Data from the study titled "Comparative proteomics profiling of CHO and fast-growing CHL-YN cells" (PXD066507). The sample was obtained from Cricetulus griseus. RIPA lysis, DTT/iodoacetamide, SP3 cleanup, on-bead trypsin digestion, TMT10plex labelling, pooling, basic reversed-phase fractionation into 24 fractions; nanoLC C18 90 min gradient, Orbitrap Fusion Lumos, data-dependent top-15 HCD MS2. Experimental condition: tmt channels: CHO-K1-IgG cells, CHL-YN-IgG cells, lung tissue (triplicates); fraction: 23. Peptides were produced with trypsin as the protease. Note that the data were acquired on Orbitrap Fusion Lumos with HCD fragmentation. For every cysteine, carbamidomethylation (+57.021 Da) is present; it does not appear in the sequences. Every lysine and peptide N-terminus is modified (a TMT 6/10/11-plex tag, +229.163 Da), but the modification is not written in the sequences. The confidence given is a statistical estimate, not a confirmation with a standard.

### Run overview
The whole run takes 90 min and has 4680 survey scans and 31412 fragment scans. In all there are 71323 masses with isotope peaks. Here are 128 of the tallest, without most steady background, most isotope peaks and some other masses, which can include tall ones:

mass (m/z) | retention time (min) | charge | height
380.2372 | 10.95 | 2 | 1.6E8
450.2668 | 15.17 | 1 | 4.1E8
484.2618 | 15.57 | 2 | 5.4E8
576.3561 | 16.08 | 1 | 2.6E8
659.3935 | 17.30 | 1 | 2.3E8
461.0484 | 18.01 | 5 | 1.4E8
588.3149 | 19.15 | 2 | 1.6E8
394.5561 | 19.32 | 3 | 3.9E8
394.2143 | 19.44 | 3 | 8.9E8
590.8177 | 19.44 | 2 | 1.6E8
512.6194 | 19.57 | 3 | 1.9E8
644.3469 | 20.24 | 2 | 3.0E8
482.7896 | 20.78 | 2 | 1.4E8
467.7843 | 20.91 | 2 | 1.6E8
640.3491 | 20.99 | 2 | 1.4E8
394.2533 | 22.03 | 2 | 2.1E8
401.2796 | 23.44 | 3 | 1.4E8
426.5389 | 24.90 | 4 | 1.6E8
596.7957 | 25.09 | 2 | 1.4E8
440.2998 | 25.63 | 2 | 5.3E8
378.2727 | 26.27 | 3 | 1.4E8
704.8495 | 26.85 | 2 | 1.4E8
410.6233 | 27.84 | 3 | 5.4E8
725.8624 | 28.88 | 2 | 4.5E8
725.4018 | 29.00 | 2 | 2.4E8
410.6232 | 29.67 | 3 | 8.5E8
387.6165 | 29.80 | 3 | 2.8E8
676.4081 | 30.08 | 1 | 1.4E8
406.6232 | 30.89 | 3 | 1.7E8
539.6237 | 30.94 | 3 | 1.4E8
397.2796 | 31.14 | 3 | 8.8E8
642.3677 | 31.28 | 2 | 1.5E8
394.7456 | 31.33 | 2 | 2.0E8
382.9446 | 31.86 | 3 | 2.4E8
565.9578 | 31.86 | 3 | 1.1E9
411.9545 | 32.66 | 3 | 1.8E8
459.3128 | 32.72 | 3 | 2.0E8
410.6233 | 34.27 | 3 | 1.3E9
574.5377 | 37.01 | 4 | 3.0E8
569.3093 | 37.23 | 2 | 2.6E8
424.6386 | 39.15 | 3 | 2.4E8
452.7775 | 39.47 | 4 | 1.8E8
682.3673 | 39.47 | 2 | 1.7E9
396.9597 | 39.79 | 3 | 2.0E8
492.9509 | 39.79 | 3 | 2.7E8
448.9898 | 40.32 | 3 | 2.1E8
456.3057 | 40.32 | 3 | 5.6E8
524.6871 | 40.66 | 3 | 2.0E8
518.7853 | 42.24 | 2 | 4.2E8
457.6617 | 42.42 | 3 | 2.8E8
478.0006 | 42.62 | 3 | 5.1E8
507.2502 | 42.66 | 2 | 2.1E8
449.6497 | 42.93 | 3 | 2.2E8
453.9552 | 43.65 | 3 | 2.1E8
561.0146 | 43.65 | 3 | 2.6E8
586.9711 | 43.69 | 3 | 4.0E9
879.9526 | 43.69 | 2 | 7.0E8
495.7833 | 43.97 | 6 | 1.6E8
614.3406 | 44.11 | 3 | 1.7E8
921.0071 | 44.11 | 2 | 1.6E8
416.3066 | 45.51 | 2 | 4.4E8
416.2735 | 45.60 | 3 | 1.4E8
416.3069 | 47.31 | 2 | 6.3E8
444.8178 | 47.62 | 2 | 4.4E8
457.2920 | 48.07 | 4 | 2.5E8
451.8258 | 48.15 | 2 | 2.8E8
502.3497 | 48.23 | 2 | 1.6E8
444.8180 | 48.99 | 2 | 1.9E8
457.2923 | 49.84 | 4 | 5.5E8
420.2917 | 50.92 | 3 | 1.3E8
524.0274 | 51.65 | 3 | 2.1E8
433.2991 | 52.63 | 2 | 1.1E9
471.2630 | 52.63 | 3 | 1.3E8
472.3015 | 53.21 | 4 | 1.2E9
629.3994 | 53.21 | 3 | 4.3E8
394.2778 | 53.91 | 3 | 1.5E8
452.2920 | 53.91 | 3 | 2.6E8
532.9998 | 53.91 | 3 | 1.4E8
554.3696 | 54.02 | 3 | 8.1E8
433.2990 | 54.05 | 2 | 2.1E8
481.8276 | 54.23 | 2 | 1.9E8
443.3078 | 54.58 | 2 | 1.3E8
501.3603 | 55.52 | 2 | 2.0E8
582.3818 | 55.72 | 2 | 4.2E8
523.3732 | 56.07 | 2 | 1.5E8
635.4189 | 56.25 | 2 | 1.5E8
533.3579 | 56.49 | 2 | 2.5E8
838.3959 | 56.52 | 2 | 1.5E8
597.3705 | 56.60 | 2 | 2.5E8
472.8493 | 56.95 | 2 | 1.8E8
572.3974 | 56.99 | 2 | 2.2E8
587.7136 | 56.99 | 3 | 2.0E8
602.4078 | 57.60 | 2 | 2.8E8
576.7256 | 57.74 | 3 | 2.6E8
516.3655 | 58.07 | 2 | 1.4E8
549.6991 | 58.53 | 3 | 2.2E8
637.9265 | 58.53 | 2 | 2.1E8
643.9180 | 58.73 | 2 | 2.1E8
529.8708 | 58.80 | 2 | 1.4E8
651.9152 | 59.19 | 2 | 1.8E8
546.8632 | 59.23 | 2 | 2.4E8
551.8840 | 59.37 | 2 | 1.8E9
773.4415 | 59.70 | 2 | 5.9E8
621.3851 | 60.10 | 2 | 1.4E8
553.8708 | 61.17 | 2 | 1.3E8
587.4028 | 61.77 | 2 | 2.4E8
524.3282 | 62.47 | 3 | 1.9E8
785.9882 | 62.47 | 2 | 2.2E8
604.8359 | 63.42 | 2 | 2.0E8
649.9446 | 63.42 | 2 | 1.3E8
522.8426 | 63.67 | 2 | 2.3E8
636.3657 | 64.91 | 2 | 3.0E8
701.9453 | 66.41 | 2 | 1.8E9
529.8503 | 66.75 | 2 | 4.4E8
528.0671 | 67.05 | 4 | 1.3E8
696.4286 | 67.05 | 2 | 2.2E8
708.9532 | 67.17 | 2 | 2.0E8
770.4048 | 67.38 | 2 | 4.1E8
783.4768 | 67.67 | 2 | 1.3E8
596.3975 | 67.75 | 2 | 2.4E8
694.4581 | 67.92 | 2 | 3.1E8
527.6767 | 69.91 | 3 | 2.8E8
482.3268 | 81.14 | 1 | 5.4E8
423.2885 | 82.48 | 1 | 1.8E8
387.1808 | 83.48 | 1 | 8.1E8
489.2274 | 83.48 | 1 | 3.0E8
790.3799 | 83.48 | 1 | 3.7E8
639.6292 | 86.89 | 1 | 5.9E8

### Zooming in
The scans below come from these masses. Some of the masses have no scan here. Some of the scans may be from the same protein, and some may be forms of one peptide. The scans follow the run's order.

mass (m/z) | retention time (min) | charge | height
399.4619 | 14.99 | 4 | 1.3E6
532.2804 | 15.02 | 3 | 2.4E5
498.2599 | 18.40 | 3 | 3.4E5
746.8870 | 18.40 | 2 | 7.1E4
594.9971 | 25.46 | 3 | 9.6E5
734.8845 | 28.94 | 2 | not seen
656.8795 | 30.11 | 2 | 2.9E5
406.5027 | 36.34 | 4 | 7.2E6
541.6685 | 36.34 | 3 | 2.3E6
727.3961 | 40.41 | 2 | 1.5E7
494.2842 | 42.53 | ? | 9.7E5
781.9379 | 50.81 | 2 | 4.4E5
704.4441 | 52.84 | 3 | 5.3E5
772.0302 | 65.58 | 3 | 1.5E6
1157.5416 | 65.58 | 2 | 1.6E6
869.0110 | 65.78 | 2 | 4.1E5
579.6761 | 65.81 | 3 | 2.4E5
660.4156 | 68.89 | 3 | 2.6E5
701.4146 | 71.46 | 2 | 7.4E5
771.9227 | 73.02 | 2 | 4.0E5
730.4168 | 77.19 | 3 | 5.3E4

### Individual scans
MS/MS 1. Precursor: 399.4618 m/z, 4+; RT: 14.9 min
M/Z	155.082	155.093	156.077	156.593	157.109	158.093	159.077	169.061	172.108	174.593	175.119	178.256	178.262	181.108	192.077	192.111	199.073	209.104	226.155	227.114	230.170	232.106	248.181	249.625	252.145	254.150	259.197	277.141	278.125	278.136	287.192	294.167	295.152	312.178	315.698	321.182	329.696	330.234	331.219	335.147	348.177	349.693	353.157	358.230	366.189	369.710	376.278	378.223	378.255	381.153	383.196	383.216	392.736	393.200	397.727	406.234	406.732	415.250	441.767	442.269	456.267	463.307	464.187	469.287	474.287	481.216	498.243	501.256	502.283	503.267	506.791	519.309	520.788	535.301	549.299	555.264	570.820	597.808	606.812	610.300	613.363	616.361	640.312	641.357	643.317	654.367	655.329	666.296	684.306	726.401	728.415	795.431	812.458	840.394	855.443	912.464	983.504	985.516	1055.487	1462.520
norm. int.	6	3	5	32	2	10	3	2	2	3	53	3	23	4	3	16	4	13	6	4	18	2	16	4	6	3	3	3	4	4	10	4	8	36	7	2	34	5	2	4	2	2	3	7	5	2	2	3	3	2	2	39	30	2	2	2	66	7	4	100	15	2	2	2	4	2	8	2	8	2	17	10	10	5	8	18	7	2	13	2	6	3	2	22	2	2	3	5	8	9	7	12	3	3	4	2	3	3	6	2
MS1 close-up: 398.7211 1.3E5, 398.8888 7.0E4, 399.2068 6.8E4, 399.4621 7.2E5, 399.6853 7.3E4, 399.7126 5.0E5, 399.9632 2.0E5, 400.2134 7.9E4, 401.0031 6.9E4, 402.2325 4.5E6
Interpretation: GAGSRPGVEGDAHR
Est. probability: 0.99
Source protein: Dihydropyrimidinase-like 3 (Dpysl3, A0A8C2M2W3)
Fragment assignments:
* 155.08 = internal-PG
* 156.59 = y2++
* 157.11 = y1-H2O
* 158.09 = y1-NH3
* 175.12 = y1
* 181.11 = internal-AH-CO
* 192.11 = y3++
* 209.10 = internal-AH
* 230.17 = tag ion
* 249.63 = y4++
* 254.15 = internal-PGV
* 259.20 = a1
* 278.14 = y5++
* 287.19 = b1
* 294.17 = y2-H2O
* 295.15 = y2-NH3
* 312.18 = y2
* 321.18 = b5-NH3++
* 329.70 = b5++
* 330.23 = a2
* 358.23 = b2
* 366.19 = y3-NH3
* 369.71 = b6-NH3++
* 378.22 = b6++
* 381.15 = internal-GDAH
* 383.20 = internal-PGVE
* 383.22 = y3
* 397.73 = b7-H2O++
* 406.73 = b7++
* 415.25 = b3
* 456.27 = b8++
* 474.29 = a4
* 481.22 = y4-NH3
* 498.24 = y4
* 502.28 = b4
* 520.79 = b9++
* 549.30 = b10++
* 555.26 = y5
* 597.81 = b11-H2O++
* 606.81 = b11++
* 610.30 = y12-H2O++
* 641.36 = b5-NH3
* 666.30 = y6-H2O
* 684.31 = y6
* 795.43 = b7-NH3
* 812.46 = b7
* 840.39 = y8

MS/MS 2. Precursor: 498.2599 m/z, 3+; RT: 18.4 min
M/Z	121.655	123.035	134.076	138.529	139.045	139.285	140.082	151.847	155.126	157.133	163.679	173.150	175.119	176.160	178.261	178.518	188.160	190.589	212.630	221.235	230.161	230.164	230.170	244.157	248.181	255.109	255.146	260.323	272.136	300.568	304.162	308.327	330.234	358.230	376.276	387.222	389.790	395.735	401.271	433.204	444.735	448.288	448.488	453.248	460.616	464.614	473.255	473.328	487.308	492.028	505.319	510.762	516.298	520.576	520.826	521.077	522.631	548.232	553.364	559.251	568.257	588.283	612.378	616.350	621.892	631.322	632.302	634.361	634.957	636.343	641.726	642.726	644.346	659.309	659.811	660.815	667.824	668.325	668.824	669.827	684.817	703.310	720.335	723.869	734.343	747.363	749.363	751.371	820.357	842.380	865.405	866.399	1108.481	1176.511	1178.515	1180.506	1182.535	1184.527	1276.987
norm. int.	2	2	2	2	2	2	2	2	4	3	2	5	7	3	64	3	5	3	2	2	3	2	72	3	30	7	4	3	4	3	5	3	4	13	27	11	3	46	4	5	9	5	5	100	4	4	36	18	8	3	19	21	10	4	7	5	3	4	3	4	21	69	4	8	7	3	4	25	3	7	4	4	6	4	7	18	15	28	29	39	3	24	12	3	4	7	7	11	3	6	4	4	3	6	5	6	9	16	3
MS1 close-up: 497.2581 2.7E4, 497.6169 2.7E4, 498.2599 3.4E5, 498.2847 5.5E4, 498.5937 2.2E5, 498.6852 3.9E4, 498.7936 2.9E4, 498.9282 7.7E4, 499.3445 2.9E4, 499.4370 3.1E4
Interpretation: QDDDREEK
Est. probability: 0.99
Source protein: ATP-dependent RNA helicase (Ddx24, A0A8C2LMX8)
Fragment assignments:
* 230.17 = tag ion
* 244.16 = y2-H2O++
* 272.14 = internal-DR
* 330.23 = a1
* 358.23 = b1
* 376.28 = y1
* 387.22 = y4-NH3++
* 395.74 = y4++
* 444.74 = y5-NH3++
* 453.25 = y5++
* 473.26 = b2
* 487.31 = y2-H2O
* 505.32 = y2
* 510.76 = y6++
* 559.25 = b7++
* 588.28 = b3
* 616.35 = y3-H2O
* 634.36 = y3
* 703.31 = b4
* 842.38 = b5-NH3

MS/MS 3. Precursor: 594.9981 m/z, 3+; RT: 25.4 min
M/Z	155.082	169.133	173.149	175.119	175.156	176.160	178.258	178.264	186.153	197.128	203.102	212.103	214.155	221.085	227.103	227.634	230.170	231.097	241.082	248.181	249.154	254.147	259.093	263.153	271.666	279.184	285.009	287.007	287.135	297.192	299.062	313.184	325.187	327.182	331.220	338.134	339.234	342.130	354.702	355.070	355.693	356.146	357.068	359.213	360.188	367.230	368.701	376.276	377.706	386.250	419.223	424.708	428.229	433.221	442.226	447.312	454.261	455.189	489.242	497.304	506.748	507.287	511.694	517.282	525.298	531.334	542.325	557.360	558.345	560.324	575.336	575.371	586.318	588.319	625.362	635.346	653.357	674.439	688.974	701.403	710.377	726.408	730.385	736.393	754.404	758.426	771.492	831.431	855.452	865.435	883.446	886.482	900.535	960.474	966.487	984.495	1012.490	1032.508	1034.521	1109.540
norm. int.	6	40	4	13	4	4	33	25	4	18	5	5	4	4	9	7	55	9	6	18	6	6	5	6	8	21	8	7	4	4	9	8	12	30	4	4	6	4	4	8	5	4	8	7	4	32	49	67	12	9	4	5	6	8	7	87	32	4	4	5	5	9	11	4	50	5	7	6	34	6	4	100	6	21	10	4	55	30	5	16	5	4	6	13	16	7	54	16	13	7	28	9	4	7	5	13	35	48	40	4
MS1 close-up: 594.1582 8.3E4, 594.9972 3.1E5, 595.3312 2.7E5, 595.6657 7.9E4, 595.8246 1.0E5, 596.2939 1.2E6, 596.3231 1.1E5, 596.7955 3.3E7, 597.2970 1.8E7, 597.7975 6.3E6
Interpretation: HSAQTEEPVQAK
Est. probability: 0.99
Source protein: Pericentriolar material 1 protein isoform X1 (Pcm1, A0A9J7F475)
Fragment assignments:
* 169.13 = internal-PV-CO
* 197.13 = internal-PV
* 203.10 = internal-TE-CO
* 227.10 = internal-EP
* 227.63 = b2++
* 230.17 = tag ion
* 231.10 = internal-TE
* 241.08 = internal-EE-H2O
* 254.15 = b3-H2O++
* 259.09 = internal-EE
* 263.15 = b3++
* 287.14 = internal-SAQ
* 325.19 = internal-PVQ
* 327.18 = b4++
* 338.13 = internal-EEP-H2O
* 339.23 = a1
* 356.15 = internal-EEP
* 367.23 = b1
* 368.70 = b5-H2O++
* 376.28 = y1
* 377.71 = b5++
* 386.25 = y5++
* 433.22 = b6-H2O++
* 442.23 = b6++
* 447.31 = y2
* 454.26 = b2
* 497.30 = a3
* 506.75 = b7++
* 507.29 = b3-H2O
* 525.30 = b3
* 557.36 = y3-H2O
* 558.35 = y3-NH3
* 575.37 = y3
* 625.36 = a4
* 635.35 = b4-H2O
* 653.36 = b4
* 674.44 = y4
* 726.41 = a5
* 736.39 = b5-H2O
* 754.40 = b5
* 771.49 = y5
* 855.45 = a6
* 865.44 = b6-H2O
* 883.45 = b6
* 900.54 = y6
* 984.50 = a7
* 1012.49 = b7
* 1109.54 = b8
Probably co-isolated: ETGAIGQER, charge 2, m/z 595.32; its peaks: y1 175.12, y4 489.24, b3 517.28, b4 588.32, b5 701.40, y7 730.39, b6 758.43, y8 831.43, b7 886.48

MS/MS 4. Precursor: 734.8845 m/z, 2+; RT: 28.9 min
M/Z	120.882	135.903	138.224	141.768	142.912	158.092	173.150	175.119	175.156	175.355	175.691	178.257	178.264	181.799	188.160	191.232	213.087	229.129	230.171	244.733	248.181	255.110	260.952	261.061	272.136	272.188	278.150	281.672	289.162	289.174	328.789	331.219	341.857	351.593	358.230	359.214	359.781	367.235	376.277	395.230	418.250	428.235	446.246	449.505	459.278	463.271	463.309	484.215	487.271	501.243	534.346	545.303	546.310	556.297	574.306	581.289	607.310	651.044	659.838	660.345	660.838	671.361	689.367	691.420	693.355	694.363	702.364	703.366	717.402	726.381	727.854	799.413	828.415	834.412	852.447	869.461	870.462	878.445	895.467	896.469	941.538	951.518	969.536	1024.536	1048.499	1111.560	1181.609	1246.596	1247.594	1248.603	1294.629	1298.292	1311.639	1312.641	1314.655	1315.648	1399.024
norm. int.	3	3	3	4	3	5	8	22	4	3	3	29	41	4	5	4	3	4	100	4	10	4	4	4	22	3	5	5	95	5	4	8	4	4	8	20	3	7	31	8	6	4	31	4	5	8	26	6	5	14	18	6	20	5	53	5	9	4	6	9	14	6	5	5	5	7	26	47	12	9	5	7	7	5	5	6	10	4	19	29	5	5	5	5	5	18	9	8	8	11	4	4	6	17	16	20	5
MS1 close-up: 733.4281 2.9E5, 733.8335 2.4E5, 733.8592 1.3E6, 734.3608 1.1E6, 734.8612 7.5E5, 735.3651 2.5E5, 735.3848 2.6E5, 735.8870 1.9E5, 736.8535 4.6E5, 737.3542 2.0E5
Interpretation: ESQPPTVPDNR
Est. probability: 0.99
Source protein: Pericentriolar material 1 protein isoform X1 (Pcm1, A0A9J7F475)
Fragment assignments:
* 158.09 = y1-NH3
* 175.12 = y1
* 230.17 = tag ion
* 272.14 = y2-NH3
* 289.16 = y2
* 331.22 = a1
* 359.21 = b1
* 395.23 = internal-PPTV
* 418.25 = a2
* 428.24 = b2-H2O
* 446.25 = b2
* 484.22 = y4-NH3
* 501.24 = y4
* 546.31 = a3
* 556.30 = b3-H2O
* 574.31 = b3
* 607.31 = internal-PPTVPD
* 671.36 = b4
* 869.46 = b6
* 878.45 = y8-NH3
* 895.47 = y8

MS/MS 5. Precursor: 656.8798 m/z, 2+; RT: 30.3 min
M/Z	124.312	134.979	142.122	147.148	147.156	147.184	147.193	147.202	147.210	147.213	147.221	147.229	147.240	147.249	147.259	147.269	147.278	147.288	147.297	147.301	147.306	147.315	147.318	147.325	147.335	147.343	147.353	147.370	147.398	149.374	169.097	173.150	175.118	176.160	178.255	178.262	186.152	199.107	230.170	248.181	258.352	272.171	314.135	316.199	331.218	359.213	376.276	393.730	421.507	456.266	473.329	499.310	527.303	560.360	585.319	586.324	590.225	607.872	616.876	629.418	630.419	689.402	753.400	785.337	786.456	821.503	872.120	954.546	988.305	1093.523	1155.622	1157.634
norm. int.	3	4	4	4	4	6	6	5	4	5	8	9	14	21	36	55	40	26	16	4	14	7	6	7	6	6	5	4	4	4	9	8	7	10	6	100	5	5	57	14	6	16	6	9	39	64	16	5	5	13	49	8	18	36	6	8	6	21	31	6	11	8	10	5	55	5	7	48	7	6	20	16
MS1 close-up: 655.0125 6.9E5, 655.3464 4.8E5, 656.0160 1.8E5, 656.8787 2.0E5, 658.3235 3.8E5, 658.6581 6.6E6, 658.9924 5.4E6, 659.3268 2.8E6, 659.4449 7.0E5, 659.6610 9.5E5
Interpretation: EPAPESPK
Est. probability: 0.99
Source protein: Dihydropyrimidinase-like 3 (Dpysl3, A0A8C2M2W3)
Fragment assignments:
* 230.17 = tag ion
* 314.14 = internal-PES
* 331.22 = a1
* 359.21 = b1
* 376.28 = y1
* 393.73 = y5++
* 456.27 = b2
* 473.33 = y2
* 499.31 = a3
* 527.30 = b3
* 560.36 = y3
* 689.40 = y4
* 753.40 = b5
* 786.46 = y5
* 954.55 = y7

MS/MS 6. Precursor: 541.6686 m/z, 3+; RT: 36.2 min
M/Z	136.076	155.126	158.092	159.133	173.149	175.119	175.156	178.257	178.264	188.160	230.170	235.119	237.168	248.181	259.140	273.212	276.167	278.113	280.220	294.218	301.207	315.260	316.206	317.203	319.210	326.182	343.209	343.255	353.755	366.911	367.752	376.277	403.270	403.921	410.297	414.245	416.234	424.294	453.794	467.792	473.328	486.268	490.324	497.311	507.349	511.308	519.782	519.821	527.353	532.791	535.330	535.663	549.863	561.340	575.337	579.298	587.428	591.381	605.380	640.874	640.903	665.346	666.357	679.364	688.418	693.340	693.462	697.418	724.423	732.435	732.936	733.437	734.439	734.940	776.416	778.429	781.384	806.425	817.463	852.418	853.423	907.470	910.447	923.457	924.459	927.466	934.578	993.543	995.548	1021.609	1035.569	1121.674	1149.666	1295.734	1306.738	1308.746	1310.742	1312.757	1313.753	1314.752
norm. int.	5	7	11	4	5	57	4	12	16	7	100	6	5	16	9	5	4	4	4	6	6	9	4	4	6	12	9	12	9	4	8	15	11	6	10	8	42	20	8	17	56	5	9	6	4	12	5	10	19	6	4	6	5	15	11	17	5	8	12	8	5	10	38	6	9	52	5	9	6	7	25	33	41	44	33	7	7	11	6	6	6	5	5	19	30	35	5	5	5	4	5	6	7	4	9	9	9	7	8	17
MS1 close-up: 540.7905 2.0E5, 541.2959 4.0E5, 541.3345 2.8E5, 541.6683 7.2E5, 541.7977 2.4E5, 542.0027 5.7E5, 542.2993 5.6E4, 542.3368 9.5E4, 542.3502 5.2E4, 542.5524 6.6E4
Interpretation: LFKPHQAPAR
Est. probability: 0.95
Source protein: Eukaryotic translation initiation factor 3 subunit H (Eif3h, A0A9J7GKU3)
Fragment assignments:
* 158.09 = y1-NH3
* 175.12 = y1
* 230.17 = tag ion
* 315.26 = a1
* 326.18 = y3-NH3
* 343.21 = y3
* 343.26 = b1
* 414.25 = y4
* 424.29 = b3++
* 490.32 = b2
* 535.66 = precursor-H2O+++
* 605.38 = b6++
* 640.87 = y9++
* 640.90 = b7++
* 679.36 = y6
* 776.42 = y7
Probably co-isolated: KFAESQPK, charge 3, m/z 541.33; its peaks: y1 376.28, y2 473.33, y4 688.42, y5 817.46, b4 934.58, b5 1021.61, y7 1035.57, b6 1149.67

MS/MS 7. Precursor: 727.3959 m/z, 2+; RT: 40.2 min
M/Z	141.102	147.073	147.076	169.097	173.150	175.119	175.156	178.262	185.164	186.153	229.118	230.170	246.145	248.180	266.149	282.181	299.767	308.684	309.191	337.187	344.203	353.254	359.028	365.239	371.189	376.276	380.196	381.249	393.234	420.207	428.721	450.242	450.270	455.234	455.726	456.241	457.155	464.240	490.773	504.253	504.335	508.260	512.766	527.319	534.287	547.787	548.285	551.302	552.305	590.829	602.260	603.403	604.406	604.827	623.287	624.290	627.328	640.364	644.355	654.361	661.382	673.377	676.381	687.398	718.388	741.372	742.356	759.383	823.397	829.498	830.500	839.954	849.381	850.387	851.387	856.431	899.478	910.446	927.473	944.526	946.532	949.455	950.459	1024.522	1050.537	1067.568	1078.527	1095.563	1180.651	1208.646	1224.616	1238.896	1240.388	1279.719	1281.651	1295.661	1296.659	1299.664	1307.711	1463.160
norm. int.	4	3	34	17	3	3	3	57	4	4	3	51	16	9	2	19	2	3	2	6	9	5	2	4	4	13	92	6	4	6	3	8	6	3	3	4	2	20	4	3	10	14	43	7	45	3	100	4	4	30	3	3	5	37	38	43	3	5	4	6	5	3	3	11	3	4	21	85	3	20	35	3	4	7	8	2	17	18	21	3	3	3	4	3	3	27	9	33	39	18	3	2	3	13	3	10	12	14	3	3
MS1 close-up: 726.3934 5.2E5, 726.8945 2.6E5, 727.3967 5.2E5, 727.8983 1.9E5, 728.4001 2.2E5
Interpretation: REEDPAPALVQ
Est. probability: 0.75
Fragment assignments:
* 147.08 = y1
* 229.12 = y2-NH3
* 230.17 = tag ion
* 246.15 = y2
* 266.15 = internal-PAP
* 282.18 = internal-PAL
* 337.19 = internal-PAPA
* 381.25 = internal-PALV
* 420.21 = b5-NH3++
* 428.72 = b5++
* 450.27 = internal-PAPAL
* 455.23 = b6-H2O++
* 455.73 = b6-NH3++
* 464.24 = b6++
* 504.25 = b7-NH3++
* 512.77 = b7++
* 527.32 = y5
* 548.29 = b8++
* 604.83 = b9++
* 627.33 = b3-NH3
* 644.36 = b3
* 654.36 = b10++
* 718.39 = precursor-H2O++
* 741.37 = b4-H2O
* 742.36 = b4-NH3
* 759.38 = b4
* 856.43 = b5
* 899.48 = a6
* 910.45 = b6-NH3
* 927.47 = b6
* 1024.52 = b7
* 1067.57 = a8
* 1078.53 = b8-NH3
* 1095.56 = b8
* 1180.65 = a9
* 1208.65 = b9
* 1279.72 = a10
* 1307.71 = b10

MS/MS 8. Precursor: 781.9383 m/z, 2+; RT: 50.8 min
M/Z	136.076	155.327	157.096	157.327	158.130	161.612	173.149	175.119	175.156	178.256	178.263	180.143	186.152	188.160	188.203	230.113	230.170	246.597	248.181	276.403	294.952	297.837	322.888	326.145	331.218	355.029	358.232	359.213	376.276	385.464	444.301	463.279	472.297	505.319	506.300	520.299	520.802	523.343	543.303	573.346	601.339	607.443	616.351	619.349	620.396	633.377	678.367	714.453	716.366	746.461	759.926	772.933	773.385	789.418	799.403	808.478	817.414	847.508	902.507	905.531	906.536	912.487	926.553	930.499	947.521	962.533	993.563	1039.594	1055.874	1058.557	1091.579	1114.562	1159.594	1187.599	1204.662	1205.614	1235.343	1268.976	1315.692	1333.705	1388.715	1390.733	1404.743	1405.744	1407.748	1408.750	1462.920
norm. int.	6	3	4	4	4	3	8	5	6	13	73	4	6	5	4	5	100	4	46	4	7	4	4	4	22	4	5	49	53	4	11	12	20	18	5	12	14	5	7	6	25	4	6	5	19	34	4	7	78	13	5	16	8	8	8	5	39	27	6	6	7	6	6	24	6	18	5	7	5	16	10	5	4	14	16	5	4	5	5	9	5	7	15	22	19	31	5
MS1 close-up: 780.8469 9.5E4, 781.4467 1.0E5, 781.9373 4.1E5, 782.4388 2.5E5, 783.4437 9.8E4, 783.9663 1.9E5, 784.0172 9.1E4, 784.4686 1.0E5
Interpretation: ELEDTIQEK
Est. probability: 0.99
Source protein: Dystonin (Dst, A0A9J7J1E6)
Fragment assignments:
* 230.17 = tag ion
* 331.22 = a1
* 359.21 = b1
* 376.28 = y1
* 444.30 = a2
* 472.30 = b2
* 505.32 = y2
* 573.35 = a3
* 601.34 = b3
* 616.35 = y3-NH3
* 633.38 = y3
* 716.37 = b4
* 746.46 = y4
* 772.93 = precursor-H2O++
* 789.42 = a5
* 799.40 = b5-H2O
* 817.41 = b5
* 847.51 = y5
* 902.51 = a6
* 912.49 = b6-H2O
* 930.50 = b6
* 962.53 = y6
* 1058.56 = b7
* 1091.58 = y7
* 1187.60 = b8
* 1204.66 = y8

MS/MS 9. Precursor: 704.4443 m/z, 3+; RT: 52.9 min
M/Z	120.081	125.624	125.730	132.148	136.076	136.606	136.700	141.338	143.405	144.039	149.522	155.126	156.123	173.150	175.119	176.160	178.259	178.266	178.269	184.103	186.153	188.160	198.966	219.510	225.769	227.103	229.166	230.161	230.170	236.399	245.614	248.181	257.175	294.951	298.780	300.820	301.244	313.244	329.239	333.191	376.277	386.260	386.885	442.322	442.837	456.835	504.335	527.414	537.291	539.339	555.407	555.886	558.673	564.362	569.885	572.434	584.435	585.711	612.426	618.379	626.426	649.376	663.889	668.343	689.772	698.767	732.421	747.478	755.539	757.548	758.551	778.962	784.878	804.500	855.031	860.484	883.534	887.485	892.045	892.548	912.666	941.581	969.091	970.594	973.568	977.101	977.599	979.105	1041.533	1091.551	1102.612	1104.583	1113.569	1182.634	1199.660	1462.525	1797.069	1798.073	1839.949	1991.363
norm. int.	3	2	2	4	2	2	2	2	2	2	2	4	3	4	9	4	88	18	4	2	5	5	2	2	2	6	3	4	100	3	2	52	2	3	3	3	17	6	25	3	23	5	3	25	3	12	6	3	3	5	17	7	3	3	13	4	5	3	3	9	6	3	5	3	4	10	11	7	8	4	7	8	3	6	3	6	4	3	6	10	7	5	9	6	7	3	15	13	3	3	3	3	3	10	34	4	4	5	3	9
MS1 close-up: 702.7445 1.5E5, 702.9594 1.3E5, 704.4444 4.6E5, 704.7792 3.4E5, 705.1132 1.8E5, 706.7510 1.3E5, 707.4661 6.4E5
Interpretation: VLIKPELQNNQK
Est. probability: 0.99
Source protein: Pleckstrin homology domain containing, family A member 5 (A0A8C2QIN5)
Fragment assignments:
* 230.17 = tag ion
* 301.24 = a1
* 329.24 = b1
* 376.28 = y1
* 442.32 = b2
* 456.84 = b4++
* 504.34 = y2
* 527.41 = a3
* 555.41 = b3
* 569.89 = b6++
* 584.44 = internal-LIK
* 618.38 = y3
* 626.43 = b7++
* 698.77 = precursor-NH3+++
* 732.42 = y4
* 747.48 = b9++
* 778.96 = y9++
* 804.50 = b10++
* 860.48 = y5
* 883.53 = y11-NH3++
* 892.05 = y11++
* 892.55 = y11++ 13C
* 912.67 = b4
* 973.57 = y6
* 1102.61 = y7
* 1182.63 = y8-NH3
* 1199.66 = y8

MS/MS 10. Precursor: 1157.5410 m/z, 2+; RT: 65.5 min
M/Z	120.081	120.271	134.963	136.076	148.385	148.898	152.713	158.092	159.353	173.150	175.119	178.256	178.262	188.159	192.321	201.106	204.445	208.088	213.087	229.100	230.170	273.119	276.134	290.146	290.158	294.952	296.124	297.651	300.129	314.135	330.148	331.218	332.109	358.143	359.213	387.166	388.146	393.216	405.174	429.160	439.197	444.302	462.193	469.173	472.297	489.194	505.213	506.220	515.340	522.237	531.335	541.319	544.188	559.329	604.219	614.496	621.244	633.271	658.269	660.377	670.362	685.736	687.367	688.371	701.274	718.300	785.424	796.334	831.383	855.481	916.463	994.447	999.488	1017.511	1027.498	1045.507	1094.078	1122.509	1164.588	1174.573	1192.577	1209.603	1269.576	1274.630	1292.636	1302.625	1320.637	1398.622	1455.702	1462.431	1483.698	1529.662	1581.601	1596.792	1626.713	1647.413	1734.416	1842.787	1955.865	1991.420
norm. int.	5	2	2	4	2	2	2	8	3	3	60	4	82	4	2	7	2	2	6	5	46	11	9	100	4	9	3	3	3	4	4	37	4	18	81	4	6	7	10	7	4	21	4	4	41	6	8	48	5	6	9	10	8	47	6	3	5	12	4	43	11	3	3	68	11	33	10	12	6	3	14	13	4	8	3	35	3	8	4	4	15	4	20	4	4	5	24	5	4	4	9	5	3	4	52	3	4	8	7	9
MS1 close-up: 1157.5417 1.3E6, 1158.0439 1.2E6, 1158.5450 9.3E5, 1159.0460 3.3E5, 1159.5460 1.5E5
Interpretation: ELSEPMEFQYLPDTDDR
Est. probability: 0.99
Source protein: Transcription factor p65 isoform X4 (Rela, A0A9J7JLM4)
Fragment assignments:
* 120.08 = immonium F
* 136.08 = immonium Y
* 158.09 = y1-NH3
* 175.12 = y1
* 201.11 = internal-PM-CO
* 213.09 = internal-PD
* 229.10 = internal-PM
* 230.17 = tag ion
* 273.12 = y2-NH3
* 276.13 = internal-FQ
* 290.15 = y2
* 296.12 = internal-SEP-H2O
* 314.14 = internal-SEP
* 331.22 = a1
* 332.11 = internal-DTD
* 358.14 = internal-EPM
* 359.21 = b1
* 387.17 = y3-H2O
* 388.15 = y3-NH3
* 405.17 = y3
* 429.16 = internal-PDTD
* 439.20 = internal-FQY
* 444.30 = a2
* 472.30 = b2
* 489.19 = y4-NH3
* 505.21 = internal-PMEF
* 506.22 = y4
* 531.34 = a3
* 541.32 = b3-H2O
* 544.19 = internal-PDTDD
* 559.33 = b3
* 604.22 = y5-NH3
* 621.24 = y5
* 633.27 = internal-PMEFQ
* 660.38 = a4
* 670.36 = b4-H2O
* 688.37 = b4
* 701.27 = y6-NH3
* 718.30 = y6
* 785.42 = b5
* 796.33 = internal-PMEFQY
* 831.38 = y7
* 916.46 = b6
* 994.45 = y8
* 1017.51 = a7
* 1027.50 = b7-H2O
* 1045.51 = b7
* 1122.51 = y9
* 1164.59 = a8
* 1174.57 = b8-H2O
* 1192.58 = b8
* 1269.58 = y10
* 1292.64 = a9
* 1302.63 = b9-H2O
* 1320.64 = b9
* 1398.62 = y11
* 1455.70 = a10
* 1483.70 = b10
* 1529.66 = y12
* 1596.79 = b11
* 1626.71 = y13
* 1842.79 = y15
* 1955.87 = y16

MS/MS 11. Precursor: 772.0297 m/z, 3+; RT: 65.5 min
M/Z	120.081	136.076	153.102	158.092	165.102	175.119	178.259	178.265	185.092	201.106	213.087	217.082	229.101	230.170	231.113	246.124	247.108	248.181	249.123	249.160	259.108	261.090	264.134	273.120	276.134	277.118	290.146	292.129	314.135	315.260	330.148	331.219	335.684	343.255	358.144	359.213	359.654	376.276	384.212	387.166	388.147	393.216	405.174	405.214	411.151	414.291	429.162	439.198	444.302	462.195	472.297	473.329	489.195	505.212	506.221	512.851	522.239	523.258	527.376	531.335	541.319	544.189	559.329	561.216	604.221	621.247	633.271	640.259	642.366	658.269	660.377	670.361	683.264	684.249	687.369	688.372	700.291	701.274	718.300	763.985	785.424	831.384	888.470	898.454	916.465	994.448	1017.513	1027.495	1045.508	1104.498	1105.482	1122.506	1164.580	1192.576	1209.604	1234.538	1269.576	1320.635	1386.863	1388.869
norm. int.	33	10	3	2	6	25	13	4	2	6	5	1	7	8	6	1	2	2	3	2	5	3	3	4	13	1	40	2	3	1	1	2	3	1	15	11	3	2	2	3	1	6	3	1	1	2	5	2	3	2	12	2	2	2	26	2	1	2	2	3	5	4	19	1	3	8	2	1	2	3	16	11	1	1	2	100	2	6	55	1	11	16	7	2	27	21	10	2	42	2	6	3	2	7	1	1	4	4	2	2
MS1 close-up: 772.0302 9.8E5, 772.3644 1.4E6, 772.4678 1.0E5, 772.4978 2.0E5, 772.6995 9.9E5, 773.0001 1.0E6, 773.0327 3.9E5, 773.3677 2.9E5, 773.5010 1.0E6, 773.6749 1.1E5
The same neutral mass as scan 10, in a different charge state and at about the same time. Recurring here: scan 10's y3, y4, y5, y6, y7, y8, y9 and y10.
Interpretation: ELSEPMEFQYLPDTDDR
Est. probability: 0.99
Source protein: Transcription factor p65 isoform X4 (Rela, A0A9J7JLM4)
Fragment assignments:
* 120.08 = immonium F
* 136.08 = immonium Y
* 158.09 = y1-NH3
* 175.12 = y1
* 185.09 = internal-PD-CO
* 201.11 = internal-PM-CO
* 213.09 = internal-PD
* 217.08 = internal-SE
* 229.10 = internal-PM
* 230.17 = tag ion
* 249.12 = internal-EF-CO
* 259.11 = internal-EF-H2O
* 261.09 = internal-ME
* 264.13 = internal-QY-CO
* 273.12 = y2-NH3
* 276.13 = internal-FQ
* 277.12 = internal-EF
* 290.15 = y2
* 292.13 = internal-QY
* 314.14 = internal-SEP
* 331.22 = a1
* 358.14 = internal-EPM
* 359.21 = b1
* 359.65 = y6++
* 387.17 = y3-H2O
* 388.15 = y3-NH3
* 405.17 = y3
* 405.21 = internal-QYL
* 429.16 = internal-PDTD
* 439.20 = internal-FQY
* 444.30 = a2
* 472.30 = b2
* 489.20 = y4-NH3
* 505.21 = internal-PMEF
* 506.22 = y4
* 531.34 = a3
* 541.32 = b3-H2O
* 544.19 = internal-PDTDD
* 559.33 = b3
* 604.22 = y5-NH3
* 621.25 = y5
* 633.27 = internal-PMEFQ
* 660.38 = a4
* 670.36 = b4-H2O
* 688.37 = b4
* 700.29 = y6-H2O
* 701.27 = y6-NH3
* 718.30 = y6
* 785.42 = b5
* 831.38 = y7
* 888.47 = a6
* 898.45 = b6-H2O
* 916.47 = b6
* 994.45 = y8
* 1017.51 = a7
* 1027.50 = b7-H2O
* 1045.51 = b7
* 1104.50 = y9-H2O
* 1105.48 = y9-NH3
* 1122.51 = y9
* 1164.58 = a8
* 1192.58 = b8
* 1269.58 = y10
* 1320.64 = b9

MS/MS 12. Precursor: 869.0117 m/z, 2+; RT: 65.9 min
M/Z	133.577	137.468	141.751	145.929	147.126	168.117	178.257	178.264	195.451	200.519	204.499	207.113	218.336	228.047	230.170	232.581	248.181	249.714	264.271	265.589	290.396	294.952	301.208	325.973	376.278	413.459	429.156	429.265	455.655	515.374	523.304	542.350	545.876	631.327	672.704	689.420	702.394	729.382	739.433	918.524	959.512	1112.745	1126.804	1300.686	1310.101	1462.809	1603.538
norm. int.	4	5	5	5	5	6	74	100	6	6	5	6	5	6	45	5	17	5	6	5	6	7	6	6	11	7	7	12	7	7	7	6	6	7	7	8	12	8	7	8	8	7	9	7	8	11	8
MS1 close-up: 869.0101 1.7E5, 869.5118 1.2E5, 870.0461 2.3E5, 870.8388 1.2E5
Interpretation: AQIFTQMQALK
Est. probability: 0.90
Source protein: DNA-directed RNA polymerase subunit beta (Polr3b, G3HNW4)
Fragment assignments:
* 230.17 = tag ion
* 301.21 = b1
* 376.28 = y1
* 429.27 = b2
* 542.35 = b3
* 689.42 = b4
* 918.52 = b6

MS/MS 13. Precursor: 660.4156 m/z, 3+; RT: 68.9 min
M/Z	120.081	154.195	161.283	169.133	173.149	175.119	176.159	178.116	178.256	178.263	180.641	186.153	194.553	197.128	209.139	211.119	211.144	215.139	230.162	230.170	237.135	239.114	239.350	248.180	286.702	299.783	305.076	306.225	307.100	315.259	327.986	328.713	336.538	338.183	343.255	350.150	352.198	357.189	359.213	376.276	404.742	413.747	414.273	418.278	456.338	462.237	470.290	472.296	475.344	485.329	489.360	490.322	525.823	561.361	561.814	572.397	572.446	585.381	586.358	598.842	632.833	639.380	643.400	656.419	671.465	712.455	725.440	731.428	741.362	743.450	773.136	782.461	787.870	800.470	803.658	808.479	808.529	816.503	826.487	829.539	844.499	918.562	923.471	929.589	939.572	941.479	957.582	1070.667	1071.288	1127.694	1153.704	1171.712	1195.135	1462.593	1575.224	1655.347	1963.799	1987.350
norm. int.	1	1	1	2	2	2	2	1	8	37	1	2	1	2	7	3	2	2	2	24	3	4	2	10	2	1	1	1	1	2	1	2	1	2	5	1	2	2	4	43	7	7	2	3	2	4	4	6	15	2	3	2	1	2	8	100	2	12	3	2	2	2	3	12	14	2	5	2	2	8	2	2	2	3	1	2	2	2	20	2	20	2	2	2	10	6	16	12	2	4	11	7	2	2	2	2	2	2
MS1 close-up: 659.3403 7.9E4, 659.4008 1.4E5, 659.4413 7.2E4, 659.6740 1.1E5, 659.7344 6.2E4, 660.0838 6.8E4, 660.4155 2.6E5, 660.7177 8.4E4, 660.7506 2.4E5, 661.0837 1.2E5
Interpretation: ELLASTILTHVPVK
Est. probability: 0.99
Source protein: DNA-directed RNA polymerase subunit beta (Polr3b, G3HNW4)
Fragment assignments:
* 169.13 = internal-VP-CO
* 197.13 = internal-VP
* 209.14 = internal-HV-CO
* 211.12 = internal-TH-CO
* 215.14 = internal-TI
* 230.17 = tag ion
* 237.14 = internal-HV
* 239.11 = internal-TH
* 286.70 = y3++
* 338.18 = internal-THV
* 352.20 = internal-LTH
* 359.21 = b1
* 376.28 = y1
* 472.30 = b2
* 475.34 = y2
* 572.40 = y3
* 585.38 = b3
* 656.42 = b4
* 671.47 = y4
* 725.44 = b5-H2O
* 743.45 = b5
* 808.53 = y5
* 816.50 = a6
* 826.49 = b6-H2O
* 844.50 = b6
* 929.59 = a7
* 939.57 = b7-H2O
* 957.58 = b7
* 1070.67 = b8
* 1153.70 = b9-H2O
* 1171.71 = b9

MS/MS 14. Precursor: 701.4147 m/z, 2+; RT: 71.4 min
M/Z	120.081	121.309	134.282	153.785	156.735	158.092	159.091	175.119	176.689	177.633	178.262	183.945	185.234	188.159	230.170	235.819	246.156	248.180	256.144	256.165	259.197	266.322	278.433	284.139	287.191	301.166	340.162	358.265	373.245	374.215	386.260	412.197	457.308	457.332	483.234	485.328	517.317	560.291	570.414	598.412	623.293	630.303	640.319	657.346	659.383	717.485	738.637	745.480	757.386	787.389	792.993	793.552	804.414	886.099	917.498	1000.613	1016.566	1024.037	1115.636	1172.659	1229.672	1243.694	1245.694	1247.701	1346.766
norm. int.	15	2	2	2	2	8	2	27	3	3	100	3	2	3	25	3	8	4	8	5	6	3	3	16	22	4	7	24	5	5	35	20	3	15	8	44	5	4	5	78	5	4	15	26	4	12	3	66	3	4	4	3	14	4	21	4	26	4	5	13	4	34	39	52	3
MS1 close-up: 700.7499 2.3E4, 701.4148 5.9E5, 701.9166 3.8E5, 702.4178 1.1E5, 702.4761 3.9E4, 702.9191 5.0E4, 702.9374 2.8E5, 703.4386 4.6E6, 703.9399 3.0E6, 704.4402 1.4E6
Interpretation: GVVLFPWQAR
Est. probability: 0.99
Source protein: Polymerase delta-interacting protein 2 (I79_001034, G3GTP7)
Fragment assignments:
* 120.08 = immonium F
* 158.09 = y1-NH3
* 159.09 = immonium W
* 175.12 = y1
* 230.17 = tag ion
* 246.16 = y2
* 256.14 = internal-PW-CO
* 259.20 = a1
* 284.14 = internal-PW
* 287.19 = b1
* 358.27 = a2
* 374.22 = y3
* 386.26 = b2
* 412.20 = internal-PWQ
* 457.33 = a3
* 483.23 = internal-PWQA
* 485.33 = b3
* 560.29 = y4
* 570.41 = a4
* 598.41 = b4
* 640.32 = y5-NH3
* 657.35 = y5
* 717.49 = a5
* 745.48 = b5
* 787.39 = y6-NH3
* 804.41 = y6
* 917.50 = y7
* 1016.57 = y8
* 1115.64 = y9

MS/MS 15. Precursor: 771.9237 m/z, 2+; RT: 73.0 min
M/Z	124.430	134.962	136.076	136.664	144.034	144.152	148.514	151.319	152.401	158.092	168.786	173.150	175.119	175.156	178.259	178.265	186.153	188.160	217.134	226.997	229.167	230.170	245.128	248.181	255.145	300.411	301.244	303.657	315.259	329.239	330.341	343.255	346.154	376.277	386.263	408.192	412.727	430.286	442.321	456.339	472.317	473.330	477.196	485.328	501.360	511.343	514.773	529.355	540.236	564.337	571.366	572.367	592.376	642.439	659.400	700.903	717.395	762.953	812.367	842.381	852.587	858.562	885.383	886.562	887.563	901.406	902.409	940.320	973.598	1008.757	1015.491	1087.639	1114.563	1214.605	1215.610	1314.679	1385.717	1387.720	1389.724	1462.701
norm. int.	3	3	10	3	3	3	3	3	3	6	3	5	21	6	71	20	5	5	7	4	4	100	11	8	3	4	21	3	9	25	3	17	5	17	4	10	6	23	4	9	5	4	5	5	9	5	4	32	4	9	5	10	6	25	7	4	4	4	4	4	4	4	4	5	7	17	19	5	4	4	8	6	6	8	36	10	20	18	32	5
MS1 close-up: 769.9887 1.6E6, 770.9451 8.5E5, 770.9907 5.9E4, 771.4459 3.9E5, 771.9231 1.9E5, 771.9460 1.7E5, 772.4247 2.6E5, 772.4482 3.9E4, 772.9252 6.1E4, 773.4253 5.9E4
Interpretation: VTVIPFYMGMR
Est. probability: 0.99
Source protein: Polymerase delta-interacting protein 2 (I79_001034, G3GTP7)
Fragment assignments:
* 136.08 = immonium Y
* 158.09 = y1-NH3
* 175.12 = y1
* 230.17 = tag ion
* 301.24 = a1
* 329.24 = b1
* 346.15 = y3-NH3
* 408.19 = internal-PFY
* 430.29 = b2
* 477.20 = y4-NH3
* 501.36 = a3
* 511.34 = b3-H2O
* 529.36 = b3
* 642.44 = b4
* 858.56 = a6
* 886.56 = b6
* 901.41 = y7
* 902.41 = y7 13C
* 1214.61 = y10

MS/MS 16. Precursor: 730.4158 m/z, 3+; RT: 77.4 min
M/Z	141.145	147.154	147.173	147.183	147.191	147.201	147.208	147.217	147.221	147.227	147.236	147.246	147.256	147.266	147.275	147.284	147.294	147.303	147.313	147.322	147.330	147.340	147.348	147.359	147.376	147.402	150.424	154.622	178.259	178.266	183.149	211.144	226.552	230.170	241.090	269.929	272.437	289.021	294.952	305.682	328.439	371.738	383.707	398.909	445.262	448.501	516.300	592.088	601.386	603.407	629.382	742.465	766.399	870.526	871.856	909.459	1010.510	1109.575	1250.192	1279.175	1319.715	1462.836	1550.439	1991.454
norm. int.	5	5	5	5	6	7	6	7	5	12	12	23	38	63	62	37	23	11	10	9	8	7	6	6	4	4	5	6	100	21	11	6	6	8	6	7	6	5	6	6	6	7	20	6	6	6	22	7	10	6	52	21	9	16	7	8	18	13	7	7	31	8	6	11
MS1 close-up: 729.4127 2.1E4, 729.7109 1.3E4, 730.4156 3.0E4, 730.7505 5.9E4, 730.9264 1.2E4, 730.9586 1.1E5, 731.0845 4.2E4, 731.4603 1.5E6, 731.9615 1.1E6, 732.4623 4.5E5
Interpretation: GSAALLQPLVTQMVNVYR
Est. probability: 0.90
Source protein: Transportin-3 (Tnpo3, G3GZ54)
Fragment assignments:
* 230.17 = tag ion
* 445.26 = b3
* 516.30 = b4
* 601.39 = a5
* 629.38 = b5
* 742.47 = b6
* 870.53 = b7
* 909.46 = y7
* 1010.51 = y8
* 1109.58 = y9
* 1319.72 = y11

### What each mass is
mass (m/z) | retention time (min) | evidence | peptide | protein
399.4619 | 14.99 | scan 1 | GAGSRPGVEGDAHR | Dpysl3
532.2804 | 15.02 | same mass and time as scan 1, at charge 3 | GAGSRPGVEGDAHR | Dpysl3
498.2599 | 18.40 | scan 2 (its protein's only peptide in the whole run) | QDDDREEK | Ddx24 (rests on one peptide)
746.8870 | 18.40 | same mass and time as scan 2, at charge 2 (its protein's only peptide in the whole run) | QDDDREEK | Ddx24 (rests on one peptide)
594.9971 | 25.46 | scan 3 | HSAQTEEPVQAK | Pcm1
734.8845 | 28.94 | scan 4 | ESQPPTVPDNR | Pcm1
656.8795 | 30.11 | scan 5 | EPAPESPK | Dpysl3
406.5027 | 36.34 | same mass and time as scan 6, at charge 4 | LFKPHQAPAR | Eif3h
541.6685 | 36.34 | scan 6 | LFKPHQAPAR | Eif3h
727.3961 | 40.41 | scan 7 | REEDPAPALVQ (uncertain) | -
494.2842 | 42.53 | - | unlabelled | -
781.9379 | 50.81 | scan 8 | ELEDTIQEK | Dst
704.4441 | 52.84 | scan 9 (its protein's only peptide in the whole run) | VLIKPELQNNQK | Pleckstrin homology domain containing, family A member 5 (A0A8C2QIN5) (rests on one peptide)
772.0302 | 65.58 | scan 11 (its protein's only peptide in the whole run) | ELSEPMEFQYLPDTDDR | Rela (rests on one peptide)
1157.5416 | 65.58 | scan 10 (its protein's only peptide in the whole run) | ELSEPMEFQYLPDTDDR | Rela (rests on one peptide)
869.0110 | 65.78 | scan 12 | AQIFTQMQALK | Polr3b
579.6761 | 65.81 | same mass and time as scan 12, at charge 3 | AQIFTQMQALK | Polr3b
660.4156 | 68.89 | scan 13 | ELLASTILTHVPVK | Polr3b
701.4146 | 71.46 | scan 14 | GVVLFPWQAR | Polymerase delta-interacting protein 2 (G3GTP7)
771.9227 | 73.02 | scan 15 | VTVIPFYMGMR | Polymerase delta-interacting protein 2 (G3GTP7)
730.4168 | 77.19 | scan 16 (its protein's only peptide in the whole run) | GSAALLQPLVTQMVNVYR | Tnpo3 (rests on one peptide)

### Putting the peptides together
- Scans 1 and 5: 2 peptides of Dihydropyrimidinase-like 3 (Dpysl3, A0A8C2M2W3). These scans cover residues 74-87 and 96-103 of its 683 residues.
- Scans 3 and 4: 2 peptides of Pericentriolar material 1 protein isoform X1 (Pcm1, A0A9J7F475). These scans cover residues 487-497 and 1467-1478 of its 2162 residues.
- Scans 12 and 13: 2 peptides of DNA-directed RNA polymerase subunit beta (Polr3b, G3HNW4). These scans cover residues 275-285 and 311-324 of its 1133 residues.
- Scans 14 and 15: 2 peptides of Polymerase delta-interacting protein 2 (I79_001034, G3GTP7). These scans cover residues 600-609 and 751-761 of its 876 residues.